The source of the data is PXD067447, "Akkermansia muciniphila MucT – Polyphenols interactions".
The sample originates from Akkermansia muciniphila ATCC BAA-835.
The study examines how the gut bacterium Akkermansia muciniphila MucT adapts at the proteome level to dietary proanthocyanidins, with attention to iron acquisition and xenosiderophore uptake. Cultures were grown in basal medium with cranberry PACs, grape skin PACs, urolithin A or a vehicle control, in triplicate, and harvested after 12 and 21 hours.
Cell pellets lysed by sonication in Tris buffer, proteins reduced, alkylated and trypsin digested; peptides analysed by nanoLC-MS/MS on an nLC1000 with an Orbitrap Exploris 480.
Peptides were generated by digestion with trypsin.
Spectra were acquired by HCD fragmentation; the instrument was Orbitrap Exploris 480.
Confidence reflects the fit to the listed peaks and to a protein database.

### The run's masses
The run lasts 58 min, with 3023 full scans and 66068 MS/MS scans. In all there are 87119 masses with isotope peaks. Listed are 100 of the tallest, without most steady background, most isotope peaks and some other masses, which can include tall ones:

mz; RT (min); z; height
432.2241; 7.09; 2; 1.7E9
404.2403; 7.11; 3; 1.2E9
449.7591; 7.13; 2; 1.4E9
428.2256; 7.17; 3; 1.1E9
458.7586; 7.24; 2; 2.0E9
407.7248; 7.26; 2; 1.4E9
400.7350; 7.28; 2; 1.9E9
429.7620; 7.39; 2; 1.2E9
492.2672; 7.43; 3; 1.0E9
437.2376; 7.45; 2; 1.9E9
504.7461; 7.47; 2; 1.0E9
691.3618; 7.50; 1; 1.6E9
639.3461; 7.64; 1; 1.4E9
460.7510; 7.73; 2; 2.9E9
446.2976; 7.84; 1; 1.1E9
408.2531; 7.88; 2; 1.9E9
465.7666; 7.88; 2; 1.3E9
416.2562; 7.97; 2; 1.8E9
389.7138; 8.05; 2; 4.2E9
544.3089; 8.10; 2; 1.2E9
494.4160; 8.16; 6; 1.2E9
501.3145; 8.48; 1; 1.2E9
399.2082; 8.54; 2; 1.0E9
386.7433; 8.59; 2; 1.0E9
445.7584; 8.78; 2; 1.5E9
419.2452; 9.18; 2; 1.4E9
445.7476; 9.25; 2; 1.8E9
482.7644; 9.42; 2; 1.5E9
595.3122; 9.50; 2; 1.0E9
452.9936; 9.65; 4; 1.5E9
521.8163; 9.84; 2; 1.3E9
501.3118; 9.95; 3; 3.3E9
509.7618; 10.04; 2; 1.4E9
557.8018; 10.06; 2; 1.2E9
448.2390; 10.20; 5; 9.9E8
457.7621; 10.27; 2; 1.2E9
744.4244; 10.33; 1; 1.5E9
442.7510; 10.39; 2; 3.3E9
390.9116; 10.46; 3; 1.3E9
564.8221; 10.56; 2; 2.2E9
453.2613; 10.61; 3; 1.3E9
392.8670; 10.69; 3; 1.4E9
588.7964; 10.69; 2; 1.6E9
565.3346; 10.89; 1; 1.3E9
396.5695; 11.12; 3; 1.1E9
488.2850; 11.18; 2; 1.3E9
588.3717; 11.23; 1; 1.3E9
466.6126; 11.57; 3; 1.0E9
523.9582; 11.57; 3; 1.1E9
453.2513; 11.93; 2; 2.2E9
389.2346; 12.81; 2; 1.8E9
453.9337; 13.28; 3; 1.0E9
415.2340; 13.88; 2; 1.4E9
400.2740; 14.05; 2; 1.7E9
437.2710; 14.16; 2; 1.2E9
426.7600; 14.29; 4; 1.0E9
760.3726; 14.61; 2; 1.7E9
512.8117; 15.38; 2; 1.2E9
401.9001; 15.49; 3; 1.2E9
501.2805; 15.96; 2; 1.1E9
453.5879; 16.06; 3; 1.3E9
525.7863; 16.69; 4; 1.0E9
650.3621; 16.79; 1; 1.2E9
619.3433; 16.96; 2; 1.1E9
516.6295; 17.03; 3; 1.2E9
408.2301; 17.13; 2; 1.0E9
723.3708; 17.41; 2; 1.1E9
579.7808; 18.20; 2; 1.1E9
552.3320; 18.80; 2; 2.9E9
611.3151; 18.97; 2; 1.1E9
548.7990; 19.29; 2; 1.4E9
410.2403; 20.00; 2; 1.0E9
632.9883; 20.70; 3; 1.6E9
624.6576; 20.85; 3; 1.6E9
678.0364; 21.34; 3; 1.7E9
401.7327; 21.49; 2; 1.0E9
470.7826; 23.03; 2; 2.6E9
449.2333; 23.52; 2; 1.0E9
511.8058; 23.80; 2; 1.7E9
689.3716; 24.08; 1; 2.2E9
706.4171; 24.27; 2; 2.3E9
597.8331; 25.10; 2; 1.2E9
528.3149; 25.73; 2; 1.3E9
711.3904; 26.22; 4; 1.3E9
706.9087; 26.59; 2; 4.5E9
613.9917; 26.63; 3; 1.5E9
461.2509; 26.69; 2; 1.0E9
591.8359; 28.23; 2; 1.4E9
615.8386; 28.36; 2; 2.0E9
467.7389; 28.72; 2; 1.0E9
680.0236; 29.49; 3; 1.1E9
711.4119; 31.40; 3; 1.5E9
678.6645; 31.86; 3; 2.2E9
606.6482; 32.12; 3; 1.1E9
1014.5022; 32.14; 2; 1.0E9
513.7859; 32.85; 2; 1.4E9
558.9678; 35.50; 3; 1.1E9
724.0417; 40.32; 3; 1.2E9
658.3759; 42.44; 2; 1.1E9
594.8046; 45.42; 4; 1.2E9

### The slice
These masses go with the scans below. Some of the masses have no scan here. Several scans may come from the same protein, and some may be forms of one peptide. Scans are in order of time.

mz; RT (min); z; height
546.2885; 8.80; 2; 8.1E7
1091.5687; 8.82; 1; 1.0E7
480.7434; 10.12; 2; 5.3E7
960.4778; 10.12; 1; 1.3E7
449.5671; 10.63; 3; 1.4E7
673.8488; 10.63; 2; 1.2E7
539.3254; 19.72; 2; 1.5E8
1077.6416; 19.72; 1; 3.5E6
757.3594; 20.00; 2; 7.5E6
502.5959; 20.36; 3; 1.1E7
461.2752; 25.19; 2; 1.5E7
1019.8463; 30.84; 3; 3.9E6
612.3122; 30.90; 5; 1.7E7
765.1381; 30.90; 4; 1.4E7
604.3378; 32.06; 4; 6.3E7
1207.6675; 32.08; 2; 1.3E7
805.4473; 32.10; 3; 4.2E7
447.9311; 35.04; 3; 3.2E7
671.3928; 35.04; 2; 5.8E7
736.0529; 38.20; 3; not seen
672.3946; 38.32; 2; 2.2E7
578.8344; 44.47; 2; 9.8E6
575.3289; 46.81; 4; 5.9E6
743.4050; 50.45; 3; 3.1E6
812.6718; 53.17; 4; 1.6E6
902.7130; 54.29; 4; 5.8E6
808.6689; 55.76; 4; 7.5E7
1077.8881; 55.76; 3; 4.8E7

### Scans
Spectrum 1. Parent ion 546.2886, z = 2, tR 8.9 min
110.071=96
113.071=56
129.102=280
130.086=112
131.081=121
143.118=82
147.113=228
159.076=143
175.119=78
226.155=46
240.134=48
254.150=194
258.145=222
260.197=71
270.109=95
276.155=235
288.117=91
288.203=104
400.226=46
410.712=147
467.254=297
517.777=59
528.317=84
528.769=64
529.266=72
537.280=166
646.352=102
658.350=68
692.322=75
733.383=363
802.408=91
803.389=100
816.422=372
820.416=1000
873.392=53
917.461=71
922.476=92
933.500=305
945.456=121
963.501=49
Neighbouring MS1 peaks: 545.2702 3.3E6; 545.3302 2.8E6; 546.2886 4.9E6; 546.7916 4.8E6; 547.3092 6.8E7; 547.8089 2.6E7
Peak assignments: 147.113 is y1 +K, 276.155 is y2 +E, 646.352 is y5 +VRD, 733.383 is y6 +S, 820.416 is y7 +S, 410.712 is y7^2, 933.500 is y8 +L, 467.254 is y8^2, 517.777 is y9^2 +T, 159.076 is b2 +GT, 816.422 is b8, 945.456 is b9 +E, 129.102 is y1-18, 130.086 is y1-17, 258.145 is y2-18, 802.408 is y7-18, 803.389 is y7-17, 254.150 is b3-18, 131.081 is a2, 537.280 is parent-18^2
Likeliest peptide: GTLSSVRDEK
Reliability: very strong, 99%
Source protein: Tryptophanase (Amuc_1995, B2UP35)

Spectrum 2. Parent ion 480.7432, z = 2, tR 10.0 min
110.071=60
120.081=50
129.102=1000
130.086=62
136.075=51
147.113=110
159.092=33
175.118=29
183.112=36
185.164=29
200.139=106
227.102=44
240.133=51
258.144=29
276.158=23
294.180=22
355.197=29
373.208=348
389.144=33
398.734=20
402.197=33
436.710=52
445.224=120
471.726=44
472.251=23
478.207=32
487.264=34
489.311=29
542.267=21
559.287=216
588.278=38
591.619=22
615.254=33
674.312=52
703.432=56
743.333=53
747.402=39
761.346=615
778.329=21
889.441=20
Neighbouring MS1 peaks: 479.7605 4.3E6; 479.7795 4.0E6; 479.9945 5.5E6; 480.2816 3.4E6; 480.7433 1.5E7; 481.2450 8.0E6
Peak assignments: 147.113 is y1 +K, 276.158 is y2 +E, 373.208 is y3 +P, 559.287 is y4 +W, 674.312 is y5 +D, 761.346 is y6 +S, 889.441 is y7 +K, 445.224 is y7^2, 200.139 is b2 +AK, 402.197 is b4 +SD, 588.278 is b5 +W, 129.102 is y1-18, 130.086 is y1-17, 258.144 is y2-18, 355.197 is y3-18, 743.333 is y6-18, 436.710 is y7-17^2, 183.112 is b2-17, 227.102 is int. PE, 389.144 is int. SDW, 159.092 is immonium W
Likeliest peptide: AKSDWPEK
Reliability: very strong, 99%
Source protein: Tryptophanase (Amuc_1995, B2UP35)

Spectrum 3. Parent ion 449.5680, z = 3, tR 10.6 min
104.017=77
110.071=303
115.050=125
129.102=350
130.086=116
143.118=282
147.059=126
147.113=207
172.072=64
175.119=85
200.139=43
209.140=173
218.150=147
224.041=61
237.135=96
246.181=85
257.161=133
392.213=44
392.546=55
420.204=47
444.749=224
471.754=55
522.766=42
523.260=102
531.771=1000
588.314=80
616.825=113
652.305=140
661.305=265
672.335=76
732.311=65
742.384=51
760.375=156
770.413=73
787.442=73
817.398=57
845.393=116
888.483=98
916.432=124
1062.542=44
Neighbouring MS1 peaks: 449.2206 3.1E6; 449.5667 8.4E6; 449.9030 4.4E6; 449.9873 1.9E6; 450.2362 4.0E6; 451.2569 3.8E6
Peak assignments: 147.113 is y1 +K, 218.150 is y2 +A, 787.442 is y7, 888.483 is y8 +T, 444.749 is y8^2, 1062.542 is y9 +C[Propionamide], 531.771 is y9^2, 588.314 is y10^2 +I, 392.546 is y10^3, 616.825 is y11^2 +G, 115.050 is b2 +GG, 172.072 is b3 +G, 129.102 is y1-18, 130.086 is y1-17, 200.139 is y2-18, 770.413 is y7-17, 522.766 is y9-18^2, 523.260 is y9-17^2
Likeliest peptide: GGGIC[Propionamide]TNDRAIAK
Reliability: strong, 90%
Source protein: Tryptophanase (Amuc_1995, B2UP35)

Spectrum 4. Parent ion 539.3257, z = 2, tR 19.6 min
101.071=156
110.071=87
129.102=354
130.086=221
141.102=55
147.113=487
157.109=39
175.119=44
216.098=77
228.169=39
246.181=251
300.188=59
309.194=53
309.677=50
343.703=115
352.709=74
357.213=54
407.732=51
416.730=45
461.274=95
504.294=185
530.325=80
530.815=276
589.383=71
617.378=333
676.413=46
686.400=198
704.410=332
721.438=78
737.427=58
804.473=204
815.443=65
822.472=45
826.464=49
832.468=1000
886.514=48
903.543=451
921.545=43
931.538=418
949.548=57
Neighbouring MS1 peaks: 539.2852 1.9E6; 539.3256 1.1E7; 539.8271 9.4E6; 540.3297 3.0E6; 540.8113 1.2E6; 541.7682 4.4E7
Peak assignments: 147.113 is y1 +K, 246.181 is y2 +V, 461.274 is y4 +SQ, 822.472 is y7 +FTL, 921.545 is y8 +V, 504.294 is b4, 617.378 is b5 +L, 309.194 is b5^2, 704.410 is b6 +S, 352.709 is b6^2, 832.468 is b7 +Q, 931.538 is b8 +V, 129.102 is y1-18, 130.086 is y1-17, 228.169 is y2-18, 357.213 is y3-17, 300.188 is b5-18^2, 686.400 is b6-18, 343.703 is b6-18^2, 815.443 is b7-17, 407.732 is b7-18^2, 589.383 is a5, 676.413 is a6, 804.473 is a7, 903.543 is a8, 530.325 is parent-18^2, 530.815 is parent-17^2, 216.098 is int. SQ, 101.071 is immonium Q
Likeliest peptide: RVFTLSQVK
Reliability: very strong, 99%
Source protein: Tryptophanase (Amuc_1995, B2UP35)

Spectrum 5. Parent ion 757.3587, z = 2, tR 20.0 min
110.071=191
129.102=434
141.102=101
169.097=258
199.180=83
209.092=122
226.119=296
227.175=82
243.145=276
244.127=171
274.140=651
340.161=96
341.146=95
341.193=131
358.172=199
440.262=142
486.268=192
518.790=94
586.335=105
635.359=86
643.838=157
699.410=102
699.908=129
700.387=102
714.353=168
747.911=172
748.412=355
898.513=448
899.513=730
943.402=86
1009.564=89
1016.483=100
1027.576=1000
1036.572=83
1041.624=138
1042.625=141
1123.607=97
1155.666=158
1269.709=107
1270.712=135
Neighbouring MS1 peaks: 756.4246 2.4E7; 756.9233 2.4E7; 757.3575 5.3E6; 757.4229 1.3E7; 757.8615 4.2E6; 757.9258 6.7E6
Peak assignments: 274.140 is y3 +PAS, 1016.483 is y10, 340.161 is b3 +QNP, 943.402 is b9
Likeliest peptide: QNPASSQETPSIPAS
Reliability: strong, 90%
Source protein: ABC transporter related (Amuc_1168, B2URA8)
Likely co-fragmented peptide: DKNKPFMLVVGHK (2+, m/z 756.92): 244.127 is b2, 341.193 is y3, 358.172 is b3, 440.262 is y4, 486.268 is b4, 1027.576 is y9, 1155.666 is y10, 1269.709 is y11

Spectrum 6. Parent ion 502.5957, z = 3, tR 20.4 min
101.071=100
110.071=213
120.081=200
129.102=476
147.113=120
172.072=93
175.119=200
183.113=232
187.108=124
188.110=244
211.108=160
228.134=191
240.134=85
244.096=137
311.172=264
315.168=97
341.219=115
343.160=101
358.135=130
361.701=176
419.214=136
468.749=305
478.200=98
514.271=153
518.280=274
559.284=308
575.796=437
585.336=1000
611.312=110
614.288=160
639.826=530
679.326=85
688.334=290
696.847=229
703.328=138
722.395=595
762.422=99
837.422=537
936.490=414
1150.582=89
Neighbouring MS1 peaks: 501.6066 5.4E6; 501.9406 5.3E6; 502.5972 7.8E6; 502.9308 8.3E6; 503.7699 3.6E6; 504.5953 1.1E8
Peak assignments: 175.119 is y1 +R, 585.336 is y5, 722.395 is y6 +H, 361.701 is y6^2, 837.422 is y7 +D, 419.214 is y7^2, 936.490 is y8 +V, 468.749 is y8^2, 518.280 is y9^2 +V, 1150.582 is y10 +D, 575.796 is y10^2, 611.312 is y11^2 +A, 639.826 is y12^2 +G, 696.847 is y13^2 +N, 228.134 is b2 +LN, 688.334 is y13-17^2, 211.108 is b2-17, 172.072 is int. NG, 343.160 is int. GADV, 358.135 is int. NGAD, 110.071 is immonium H
Likeliest peptide: LNGADVVDHPELAR
Reliability: very strong, 99%
Source protein: ABC transporter related (Amuc_1168, B2URA8)

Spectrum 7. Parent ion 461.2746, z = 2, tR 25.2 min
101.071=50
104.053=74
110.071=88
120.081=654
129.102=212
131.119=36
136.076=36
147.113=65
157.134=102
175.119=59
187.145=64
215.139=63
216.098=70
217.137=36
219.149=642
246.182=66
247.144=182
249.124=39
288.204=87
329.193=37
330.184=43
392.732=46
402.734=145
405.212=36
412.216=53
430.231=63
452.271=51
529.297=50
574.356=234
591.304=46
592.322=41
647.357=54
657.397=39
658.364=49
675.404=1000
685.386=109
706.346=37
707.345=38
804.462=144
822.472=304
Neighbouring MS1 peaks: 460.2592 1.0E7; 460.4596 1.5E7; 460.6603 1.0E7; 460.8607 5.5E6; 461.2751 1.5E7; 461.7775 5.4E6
Against scan 4, the neutral mass is about 156.10 Da lighter. Shared peaks include that scan's y1, y2 and y7.
Peak assignments: 147.113 is y1 +K, 246.182 is y2 +V, 574.356 is y5 +LSQ, 675.404 is y6 +T, 822.472 is y7 +F, 247.144 is b2 +VF, 129.102 is y1-18, 657.397 is y6-18, 804.462 is y7-18, 402.734 is y7-18^2, 330.184 is b3-18, 219.149 is a2, 452.271 is parent-18^2, 187.145 is int. TL-28, 215.139 is int. TL, 216.098 is int. SQ, 249.124 is int. FT, 430.231 is int. TLSQ, 101.071 is immonium Q, 120.081 is immonium F
Likeliest peptide: VFTLSQVK
Reliability: very strong, 99%
Source protein: Tryptophanase (Amuc_1995, B2UP35)

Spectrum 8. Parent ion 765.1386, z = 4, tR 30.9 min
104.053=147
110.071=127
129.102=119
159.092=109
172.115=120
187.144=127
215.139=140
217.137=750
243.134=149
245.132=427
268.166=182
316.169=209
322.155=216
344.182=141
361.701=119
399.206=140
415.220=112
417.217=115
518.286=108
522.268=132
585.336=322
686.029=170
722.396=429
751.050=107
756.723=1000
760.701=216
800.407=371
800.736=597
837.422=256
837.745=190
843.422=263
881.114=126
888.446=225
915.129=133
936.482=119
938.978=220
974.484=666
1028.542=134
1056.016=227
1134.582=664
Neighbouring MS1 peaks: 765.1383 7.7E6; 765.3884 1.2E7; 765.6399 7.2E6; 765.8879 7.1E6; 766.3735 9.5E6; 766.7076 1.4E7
Compared with scan 6, this peptide measures about 1551.76 Da heavier. Recurring here: that scan's y5, y6, y6^2, y7, y8 and y9^2.
Peak assignments: 585.336 is y5, 722.396 is y6 +H, 361.701 is y6^2, 837.422 is y7 +D, 936.482 is y8 +V, 518.286 is y9^2 +V, 1028.542 is y19^2, 686.029 is y19^3, 1134.582 is y21^2 +PD, 756.723 is y21^3, 800.407 is y22^3 +M, 843.422 is y23^3 +E, 881.114 is y24^3 +L, 245.132 is b2 +ML, 316.169 is b3 +A, 417.217 is b4 +T, 399.206 is b4-18, 217.137 is a2, 187.144 is int. TL-28, 215.139 is int. TL, 243.134 is int. LE, 344.182 is int. TLE, 415.220 is int. ATLE, 104.053 is immonium M, 110.071 is immonium H, 800.736 is y22^3 iso1
Likeliest peptide: MLATLEMPDSGHIRLNGADVVDHPELAR
Reliability: strong, 90%
Source protein: ABC transporter related (Amuc_1168, B2URA8)

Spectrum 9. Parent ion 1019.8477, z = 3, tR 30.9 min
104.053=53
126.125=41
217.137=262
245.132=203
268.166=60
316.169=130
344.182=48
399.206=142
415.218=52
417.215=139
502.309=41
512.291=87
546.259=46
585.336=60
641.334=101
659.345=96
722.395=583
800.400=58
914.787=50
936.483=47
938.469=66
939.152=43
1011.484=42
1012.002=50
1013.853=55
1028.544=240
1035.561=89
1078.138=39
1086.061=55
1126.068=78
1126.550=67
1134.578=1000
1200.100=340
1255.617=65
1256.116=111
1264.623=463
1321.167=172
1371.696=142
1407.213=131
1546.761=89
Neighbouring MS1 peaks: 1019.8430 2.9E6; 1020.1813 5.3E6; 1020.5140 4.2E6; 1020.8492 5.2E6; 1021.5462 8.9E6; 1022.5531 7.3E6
Same neutral mass as scan 8, in a different charge state and at about the same time. Recurring here: scan 8's b2, b3, b4, y5, y6, y8, y19^2 and y21^2.
Peak assignments: 585.336 is y5, 722.395 is y6 +H, 936.483 is y8 +VD, 1035.561 is y9 +V, 1028.544 is y19^2, 1086.061 is y20^2 +D, 1134.578 is y21^2 +P, 1200.100 is y22^2 +M, 1264.623 is y23^2 +E, 1321.167 is y24^2 +L, 1371.696 is y25^2 +T, 1407.213 is y26^2 +A, 938.469 is y26^3, 245.132 is b2 +ML, 316.169 is b3 +A, 417.215 is b4 +T, 659.345 is b6 +LE, 1012.002 is b19^2, 1126.068 is y21-17^2, 1255.617 is y23-18^2, 1256.116 is y23-17^2, 399.206 is b4-18, 512.291 is b5-18, 641.334 is b6-18, 217.137 is a2, 1013.853 is parent-18^3, 344.182 is int. TLE, 415.218 is int. ATLE, 104.053 is immonium M
Likeliest peptide: MLATLEMPDSGHIRLNGADVVDHPELAR
Reliability: strong, 90%
Source protein: ABC transporter related (Amuc_1168, B2URA8)

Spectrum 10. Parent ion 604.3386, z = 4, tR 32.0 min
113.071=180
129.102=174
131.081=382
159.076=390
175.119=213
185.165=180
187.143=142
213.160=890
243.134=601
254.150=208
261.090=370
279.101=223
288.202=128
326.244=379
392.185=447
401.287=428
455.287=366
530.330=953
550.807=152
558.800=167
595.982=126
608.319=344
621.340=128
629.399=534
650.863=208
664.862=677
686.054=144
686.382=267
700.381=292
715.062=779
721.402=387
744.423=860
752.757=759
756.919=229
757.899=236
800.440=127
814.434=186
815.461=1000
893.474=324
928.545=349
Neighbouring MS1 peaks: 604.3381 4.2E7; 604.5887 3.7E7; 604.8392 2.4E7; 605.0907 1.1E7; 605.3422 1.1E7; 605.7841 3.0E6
Peak assignments: 175.119 is y1 +R, 288.202 is y2 +L, 401.287 is y3 +L, 530.330 is y4 +E, 629.399 is y5 +V, 744.423 is y6 +D, 815.461 is y7 +A, 928.545 is y8 +L, 686.054 is y18^3, 715.062 is y19^3 +S, 752.757 is y20^3 +L, 159.076 is b2 +GT, 800.440 is b15^2, 893.474 is b17^2 +AD, 595.982 is b17^3, 254.150 is b3-18, 131.081 is a2, 243.134 is int. EL, 455.287 is int. VELL, 686.382 is y18^3 iso1
Likeliest peptide: GTLSSVRDEKGKDILADVELLR
Reliability: very strong, 99%
Source protein: Tryptophanase (Amuc_1995, B2UP35)

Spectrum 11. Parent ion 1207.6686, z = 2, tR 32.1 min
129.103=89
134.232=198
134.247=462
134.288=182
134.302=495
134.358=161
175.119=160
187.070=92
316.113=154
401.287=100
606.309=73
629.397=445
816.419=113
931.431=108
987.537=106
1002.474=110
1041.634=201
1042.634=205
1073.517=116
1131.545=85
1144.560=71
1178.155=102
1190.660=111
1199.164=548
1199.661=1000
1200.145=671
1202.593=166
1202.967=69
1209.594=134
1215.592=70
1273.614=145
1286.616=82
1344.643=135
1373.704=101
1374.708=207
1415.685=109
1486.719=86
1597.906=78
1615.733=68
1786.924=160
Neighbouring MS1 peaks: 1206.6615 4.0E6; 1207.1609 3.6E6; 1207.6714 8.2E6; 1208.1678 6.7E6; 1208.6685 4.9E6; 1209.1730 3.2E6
The same neutral mass as scan 10, at another charge and at about the same time. Recurring here: scan 10's y1, y3 and y5.
Peak assignments: 175.119 is y1 +R, 401.287 is y3 +LL, 629.397 is y5 +VE, 1041.634 is y9, 816.419 is b8, 1373.704 is b13, 1199.164 is parent-17^2, 1042.634 is y9 iso1, 1199.661 is parent-17^2 iso1
Likeliest peptide: GTLSSVRDEKGKDILADVELLR
Reliability: weak, 60%
Other contenders: something else (weak, 40%)
Source protein: Tryptophanase (Amuc_1995, B2UP35), if the peptide is right

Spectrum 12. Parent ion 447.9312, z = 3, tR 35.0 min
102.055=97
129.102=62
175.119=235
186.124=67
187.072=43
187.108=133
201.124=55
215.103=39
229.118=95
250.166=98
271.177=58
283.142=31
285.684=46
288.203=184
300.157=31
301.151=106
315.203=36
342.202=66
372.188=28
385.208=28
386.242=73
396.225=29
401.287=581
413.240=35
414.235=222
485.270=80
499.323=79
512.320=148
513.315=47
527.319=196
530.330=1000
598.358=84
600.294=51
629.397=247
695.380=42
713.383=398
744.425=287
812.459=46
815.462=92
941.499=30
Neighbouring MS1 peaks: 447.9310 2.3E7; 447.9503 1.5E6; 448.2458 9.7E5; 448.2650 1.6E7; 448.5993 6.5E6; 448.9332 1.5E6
Against scan 10, this peptide measures about 1072.55 Da lighter. Recurring here: that scan's y1, y2, y3, y4, y5, y6 and y7.
Peak assignments: 175.119 is y1 +R, 288.203 is y2 +L, 401.287 is y3 +L, 530.330 is y4 +E, 629.397 is y5 +V, 315.203 is y5^2, 744.425 is y6 +D, 815.462 is y7 +A, 186.124 is b2 +GK, 301.151 is b3 +D, 414.235 is b4 +I, 527.319 is b5 +L, 598.358 is b6 +A, 713.383 is b7 +D, 812.459 is b8 +V, 941.499 is b9 +E, 271.177 is y2-17, 512.320 is y4-18, 283.142 is b3-18, 396.225 is b4-18, 386.242 is a4, 499.323 is a5, 187.072 is int. AD, 187.108 is int. DV-28, 201.124 is int. DI-28, 215.103 is int. DV, 229.118 is int. DI, 300.157 is int. LAD, 342.202 is int. DIL, 413.240 is int. DILA, 102.055 is immonium E
Likeliest peptide: GKDILADVELLR
Reliability: very strong, 99%
Source protein: Tryptophanase (Amuc_1995, B2UP35)

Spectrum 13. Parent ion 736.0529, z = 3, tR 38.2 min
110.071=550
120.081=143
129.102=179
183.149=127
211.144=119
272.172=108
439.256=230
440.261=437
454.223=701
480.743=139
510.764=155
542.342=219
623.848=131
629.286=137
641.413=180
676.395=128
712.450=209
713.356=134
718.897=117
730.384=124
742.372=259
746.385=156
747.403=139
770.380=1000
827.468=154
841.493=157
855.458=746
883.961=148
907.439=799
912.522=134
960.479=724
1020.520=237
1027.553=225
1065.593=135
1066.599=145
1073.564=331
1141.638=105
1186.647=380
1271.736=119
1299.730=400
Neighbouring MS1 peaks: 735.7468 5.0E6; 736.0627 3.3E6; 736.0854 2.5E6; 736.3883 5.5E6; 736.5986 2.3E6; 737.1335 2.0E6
Peak assignments: 272.172 is y2 +PR, 440.261 is y4 +PA, 713.356 is y7 +SGE, 770.380 is y8 +G, 907.439 is y9 +H, 454.223 is y9^2, 1020.520 is y10 +I, 510.764 is y10^2, 623.848 is y12^2 +IL, 746.385 is b6, 960.479 is b8 +VD, 480.743 is b8^2, 1073.564 is b9 +I, 1186.647 is b10 +L, 1299.730 is b11 +I, 718.897 is b12^2 +H, 747.403 is b13^2 +G, 883.961 is b16^2 +SGE, 1271.736 is a11, 730.384 is parent-17^3, 110.071 is immonium H, 120.081 is immonium F
Likeliest peptide: RLEEAFVDILIHGSGEPAPR
Reliability: strong, 90%
Source protein: ABC transporter related (Amuc_1168, B2URA8)
Likely co-fragmented peptide: REVEDLLPLLDAEAVAARPK (3+, m/z 735.75): 542.342 is y5, 629.286 is b5, 641.413 is y6, 712.450 is y7, 742.372 is b6, 841.493 is y8, 855.458 is b7, 912.522 is y9, 1027.553 is y10, 1065.593 is b9

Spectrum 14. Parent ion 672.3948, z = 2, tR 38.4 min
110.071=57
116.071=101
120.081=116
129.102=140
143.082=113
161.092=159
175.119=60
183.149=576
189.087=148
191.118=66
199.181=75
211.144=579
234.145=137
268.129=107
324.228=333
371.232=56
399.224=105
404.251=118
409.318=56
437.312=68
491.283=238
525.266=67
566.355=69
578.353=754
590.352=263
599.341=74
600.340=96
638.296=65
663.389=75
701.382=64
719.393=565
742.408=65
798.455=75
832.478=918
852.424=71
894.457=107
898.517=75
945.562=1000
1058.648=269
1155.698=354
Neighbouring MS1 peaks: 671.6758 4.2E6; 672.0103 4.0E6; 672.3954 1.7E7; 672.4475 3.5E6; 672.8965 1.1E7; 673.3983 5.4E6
Peak assignments: 234.145 is y2 +SK, 404.251 is y4 +GL, 491.283 is y5 +S, 590.352 is y6 +V, 719.393 is y7 +E, 832.478 is y8 +L, 945.562 is y9 +L, 1058.648 is y10 +L, 1155.698 is y11 +P, 578.353 is y11^2, 189.087 is b2 +ST, 399.224 is b4 +PL, 129.102 is y1-18, 701.382 is y7-18, 268.129 is b3-18, 161.092 is a2, 663.389 is parent-18^2, 183.149 is int. PL-28, 211.144 is int. PL, 324.228 is int. PLL, 437.312 is int. PLLL, 566.355 is int. PLLLE
Likeliest peptide: STPLLLEVSGLSK
Reliability: very strong, 99%
Source protein: ABC transporter related (Amuc_1168, B2URA8)

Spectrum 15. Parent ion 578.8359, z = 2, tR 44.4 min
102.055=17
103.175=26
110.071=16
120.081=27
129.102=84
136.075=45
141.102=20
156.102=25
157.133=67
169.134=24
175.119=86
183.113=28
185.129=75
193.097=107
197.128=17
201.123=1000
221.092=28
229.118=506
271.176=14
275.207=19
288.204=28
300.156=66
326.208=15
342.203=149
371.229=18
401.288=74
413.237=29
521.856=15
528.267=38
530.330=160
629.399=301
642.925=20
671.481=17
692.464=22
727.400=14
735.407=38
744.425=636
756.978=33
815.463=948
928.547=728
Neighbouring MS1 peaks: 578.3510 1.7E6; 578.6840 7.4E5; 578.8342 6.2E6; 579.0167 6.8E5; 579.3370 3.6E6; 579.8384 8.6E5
Against scan 12, the neutral mass is about 185.11 Da lighter. Shared peaks include that scan's y1, y2, y3, y4, y5, y6 and y7. Shifted by that mass: scan 12's b4 to 229.118 (b2 here), b5 to 342.203 (b3 here), b6 to 413.237 (b4 here), b7 to 528.267 (b5 here).
Peak assignments: 175.119 is y1 +R, 288.204 is y2 +L, 401.288 is y3 +L, 530.330 is y4 +E, 629.399 is y5 +V, 744.425 is y6 +D, 815.463 is y7 +A, 928.547 is y8 +L, 229.118 is b2 +DI, 342.203 is b3 +L, 413.237 is b4 +A, 528.267 is b5 +D, 271.176 is y2-17, 727.400 is y6-17, 201.123 is a2, 157.133 is int. LA-28, 185.129 is int. LA, 300.156 is int. LAD, 102.055 is immonium E
Likeliest peptide: DILADVELLR
Reliability: very strong, 99%
Source protein: Tryptophanase (Amuc_1995, B2UP35)

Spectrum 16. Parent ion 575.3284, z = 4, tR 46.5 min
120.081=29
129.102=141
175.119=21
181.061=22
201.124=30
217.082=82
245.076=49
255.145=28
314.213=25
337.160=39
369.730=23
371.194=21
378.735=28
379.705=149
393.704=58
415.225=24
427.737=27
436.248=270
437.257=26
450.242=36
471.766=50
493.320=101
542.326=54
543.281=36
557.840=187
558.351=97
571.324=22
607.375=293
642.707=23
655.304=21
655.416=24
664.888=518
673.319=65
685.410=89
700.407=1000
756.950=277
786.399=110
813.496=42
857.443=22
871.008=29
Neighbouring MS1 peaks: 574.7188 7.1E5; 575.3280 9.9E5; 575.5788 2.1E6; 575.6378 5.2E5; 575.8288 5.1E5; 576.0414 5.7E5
Peak assignments: 175.119 is y1 +R, 493.320 is y8^2, 557.840 is y9^2 +E, 607.375 is y10^2 +V, 664.888 is y11^2 +D, 700.407 is y12^2 +A, 756.950 is y13^2 +L, 813.496 is y14^2 +I, 871.008 is y15^2 +D, 642.707 is y17^3 +GK, 685.410 is y18^3 +K, 245.076 is b2 +DE, 673.319 is b6, 337.160 is b6^2, 786.399 is b7 +I, 393.704 is b7^2, 450.242 is b8^2 +L, 543.281 is b10^2 +AD, 255.145 is y2-17, 655.304 is b6-18, 217.082 is a2, 120.081 is immonium F
Likeliest peptide: DEKGKDILADVELLRLAFPR
Reliability: very strong, 99%
Source protein: Tryptophanase (Amuc_1995, B2UP35)

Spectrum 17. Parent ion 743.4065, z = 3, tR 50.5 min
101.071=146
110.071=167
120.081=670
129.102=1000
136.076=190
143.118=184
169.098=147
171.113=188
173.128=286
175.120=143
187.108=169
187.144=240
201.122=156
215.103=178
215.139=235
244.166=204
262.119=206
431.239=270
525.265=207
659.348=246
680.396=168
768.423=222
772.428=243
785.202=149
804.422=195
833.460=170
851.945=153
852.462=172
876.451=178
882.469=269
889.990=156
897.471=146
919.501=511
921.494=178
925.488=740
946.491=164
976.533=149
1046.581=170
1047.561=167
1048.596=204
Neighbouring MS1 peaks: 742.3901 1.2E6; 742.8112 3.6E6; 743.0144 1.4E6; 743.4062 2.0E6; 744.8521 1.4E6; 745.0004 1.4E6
Peak assignments: 244.166 is y2 +PK, 768.423 is y8, 897.471 is y9 +E, 215.139 is b2 +TL, 876.451 is b8, 129.102 is y1-18, 187.144 is a2, 101.071 is immonium Q, 120.081 is immonium F
Likeliest peptide: TLISDAQFLILDEPAAGLDPK with an M+1 precursor
Reliability: moderate, 70%
Other contenders: something else (very weak, 30%)
Source protein: ABC transporter related (Amuc_1168, B2URA8), if the peptide is right

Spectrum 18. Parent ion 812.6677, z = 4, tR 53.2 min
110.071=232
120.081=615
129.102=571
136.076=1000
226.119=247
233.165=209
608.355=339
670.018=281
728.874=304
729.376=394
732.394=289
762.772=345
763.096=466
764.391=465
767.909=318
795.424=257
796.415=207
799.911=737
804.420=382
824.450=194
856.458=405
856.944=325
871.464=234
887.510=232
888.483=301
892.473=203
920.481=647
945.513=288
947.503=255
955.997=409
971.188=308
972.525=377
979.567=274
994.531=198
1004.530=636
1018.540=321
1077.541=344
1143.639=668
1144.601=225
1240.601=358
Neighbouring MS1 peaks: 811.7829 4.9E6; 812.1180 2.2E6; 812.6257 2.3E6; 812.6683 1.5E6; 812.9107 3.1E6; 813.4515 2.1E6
Peak assignments: 728.874 is y13^2, 764.391 is y14^2 +A, 799.911 is y15^2 +A, 856.458 is y16^2 +L, 920.481 is y18^2 +GA, 955.997 is y19^2 +A, 1004.530 is y20^2 +P, 670.018 is y20^3, 608.355 is b5, 1077.541 is b9, 1240.601 is b10 +Y, 732.394 is y14-64^2, 767.909 is y15-64^2, 824.450 is y16-64^2, 888.483 is y18-64^2, 972.525 is y20-64^2, 233.165 is a2, 226.119 is int. PQ, 110.071 is immonium H, 120.081 is immonium F, 136.076 is immonium Y, 729.376 is y13^2 iso1
Likeliest peptide: FLPHIPQEDYPAGALAAAFFIASGVRGM[Oxidation]ER
Reliability: strong, 90%
Source protein: Tryptophanase (Amuc_1995, B2UP35)

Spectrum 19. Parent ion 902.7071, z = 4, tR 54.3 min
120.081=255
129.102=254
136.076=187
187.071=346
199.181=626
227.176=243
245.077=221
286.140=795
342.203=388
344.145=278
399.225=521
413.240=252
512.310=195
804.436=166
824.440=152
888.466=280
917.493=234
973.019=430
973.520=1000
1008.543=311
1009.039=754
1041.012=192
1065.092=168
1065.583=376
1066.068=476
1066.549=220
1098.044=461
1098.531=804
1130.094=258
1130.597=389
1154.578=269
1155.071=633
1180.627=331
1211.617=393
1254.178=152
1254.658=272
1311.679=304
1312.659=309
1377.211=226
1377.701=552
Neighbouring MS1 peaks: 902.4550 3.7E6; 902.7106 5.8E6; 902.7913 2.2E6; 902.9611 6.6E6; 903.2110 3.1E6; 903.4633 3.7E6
Peak assignments: 804.436 is y7, 824.440 is y14^2, 888.466 is y15^2 +Q, 973.520 is y17^2 +GL, 1009.039 is y18^2 +A, 1065.583 is y19^2 +L, 1130.094 is y20^2 +E, 1180.627 is y21^2 +T, 1254.178 is y22^2 +F, 1311.679 is y23^2 +D, 1377.211 is y24^2 +M, 227.176 is b2 +LL, 342.203 is b3 +D, 413.240 is b4 +A, 512.310 is b5 +V, 199.181 is a2, 399.225 is int. LDAV, 120.081 is immonium F, 1130.597 is y20^2 iso1, 1377.701 is y24^2 iso1
Likeliest peptide: LLDAVDEVMDFTELAGLQN[Deamidated]QMIDKLSKGQTQR
Reliability: weak, 45%
Other contenders: LLDAVDEVMDFTELAGLQNQ[Deamidated]MIDKLSKGQTQR (very weak, 35%); something else (very weak, 20%)
Same sequence; the site is what is uncertain.
Source protein: ABC transporter related (Amuc_1168, B2URA8), if the peptide is right

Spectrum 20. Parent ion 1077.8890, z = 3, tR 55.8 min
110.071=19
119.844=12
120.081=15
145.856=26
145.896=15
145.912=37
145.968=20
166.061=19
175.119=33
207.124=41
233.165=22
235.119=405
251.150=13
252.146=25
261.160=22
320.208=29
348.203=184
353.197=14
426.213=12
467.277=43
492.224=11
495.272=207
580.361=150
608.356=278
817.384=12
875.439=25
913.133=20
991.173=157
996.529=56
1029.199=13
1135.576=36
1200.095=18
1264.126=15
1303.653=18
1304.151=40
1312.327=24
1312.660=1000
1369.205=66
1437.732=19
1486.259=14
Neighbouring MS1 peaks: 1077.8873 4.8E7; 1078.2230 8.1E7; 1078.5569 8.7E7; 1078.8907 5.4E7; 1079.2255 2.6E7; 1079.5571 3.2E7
Peak assignments: 175.119 is y1 +R, 492.224 is y4 +GME, 996.529 is y20^2, 1200.095 is y23^2 +EDY, 1264.126 is y24^2 +Q, 1312.660 is y25^2 +P, 1369.205 is y26^2 +I, 1437.732 is y27^2 +H, 1486.259 is y28^2 +P, 991.173 is y28^3, 261.160 is b2 +FL, 495.272 is b4 +PH, 608.356 is b5 +I, 1303.653 is y25-18^2, 233.165 is a2, 467.277 is a4, 580.361 is a5, 207.124 is int. PH-28, 235.119 is int. PH, 251.150 is int. HI, 348.203 is int. LPH, 110.071 is immonium H, 120.081 is immonium F, 1304.151 is y25-18^2 iso1
Likeliest peptide: FLPHIPQEDYPAGALAAAFFIASGVRGMER
Reliability: strong, 90%
Source protein: Tryptophanase (Amuc_1995, B2UP35)

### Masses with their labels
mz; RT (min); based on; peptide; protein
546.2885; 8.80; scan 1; GTLSSVRDEK; Tryptophanase (B2UP35)
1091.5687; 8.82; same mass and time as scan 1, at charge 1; GTLSSVRDEK; Tryptophanase (B2UP35)
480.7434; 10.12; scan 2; AKSDWPEK; Tryptophanase (B2UP35)
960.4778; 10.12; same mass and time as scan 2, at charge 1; AKSDWPEK; Tryptophanase (B2UP35)
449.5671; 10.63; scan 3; GGGIC[Propionamide]TNDRAIAK; Tryptophanase (B2UP35)
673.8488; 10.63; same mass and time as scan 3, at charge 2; GGGIC[Propionamide]TNDRAIAK; Tryptophanase (B2UP35)
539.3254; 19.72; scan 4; RVFTLSQVK; Tryptophanase (B2UP35)
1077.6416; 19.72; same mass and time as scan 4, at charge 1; RVFTLSQVK; Tryptophanase (B2UP35)
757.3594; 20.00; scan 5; QNPASSQETPSIPAS; ABC transporter related (B2URA8)
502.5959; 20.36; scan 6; LNGADVVDHPELAR; ABC transporter related (B2URA8)
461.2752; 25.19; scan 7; VFTLSQVK; Tryptophanase (B2UP35)
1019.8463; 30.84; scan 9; MLATLEMPDSGHIRLNGADVVDHPELAR; ABC transporter related (B2URA8)
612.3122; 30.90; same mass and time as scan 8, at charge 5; MLATLEMPDSGHIRLNGADVVDHPELAR; ABC transporter related (B2URA8)
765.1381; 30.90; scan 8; MLATLEMPDSGHIRLNGADVVDHPELAR; ABC transporter related (B2URA8)
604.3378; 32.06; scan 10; GTLSSVRDEKGKDILADVELLR; Tryptophanase (B2UP35)
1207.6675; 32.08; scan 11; GTLSSVRDEKGKDILADVELLR (uncertain); Tryptophanase (B2UP35), if the peptide is right
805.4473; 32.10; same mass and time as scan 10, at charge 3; GTLSSVRDEKGKDILADVELLR; Tryptophanase (B2UP35)
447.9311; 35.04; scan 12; GKDILADVELLR; Tryptophanase (B2UP35)
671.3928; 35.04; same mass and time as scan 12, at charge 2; GKDILADVELLR; Tryptophanase (B2UP35)
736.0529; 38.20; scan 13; RLEEAFVDILIHGSGEPAPR; ABC transporter related (B2URA8)
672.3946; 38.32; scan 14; STPLLLEVSGLSK; ABC transporter related (B2URA8)
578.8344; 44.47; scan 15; DILADVELLR; Tryptophanase (B2UP35)
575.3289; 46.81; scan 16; DEKGKDILADVELLRLAFPR; Tryptophanase (B2UP35)
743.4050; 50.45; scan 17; TLISDAQFLILDEPAAGLDPK with an M+1 precursor (uncertain); ABC transporter related (B2URA8), if the peptide is right
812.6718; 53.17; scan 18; FLPHIPQEDYPAGALAAAFFIASGVRGM[Oxidation]ER; Tryptophanase (B2UP35)
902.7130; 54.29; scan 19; LLDAVDEVMDFTELAGLQN[Deamidated]QMIDKLSKGQTQR (only a guess); ABC transporter related (B2URA8), if the peptide is right
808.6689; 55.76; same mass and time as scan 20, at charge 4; FLPHIPQEDYPAGALAAAFFIASGVRGMER; Tryptophanase (B2UP35)
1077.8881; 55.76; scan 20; FLPHIPQEDYPAGALAAAFFIASGVRGMER; Tryptophanase (B2UP35)

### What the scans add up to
- Scans 1, 2, 3, 4, 7, 10, 12, 15, 16, 18 and 20: 10 peptides of Tryptophanase (Amuc_1995, B2UP35). These scans cover residues 277-289, 365-430 and 467-474 of its 487 residues. Scan 11 may belong here too.
- Scans 5, 6, 8, 9, 13 and 14: 5 peptides of ABC transporter related (Amuc_1168, B2URA8). These scans cover residues 2-14, 51-78 and 301-335 of its 335 residues. Scans 17 and 19 may belong here too.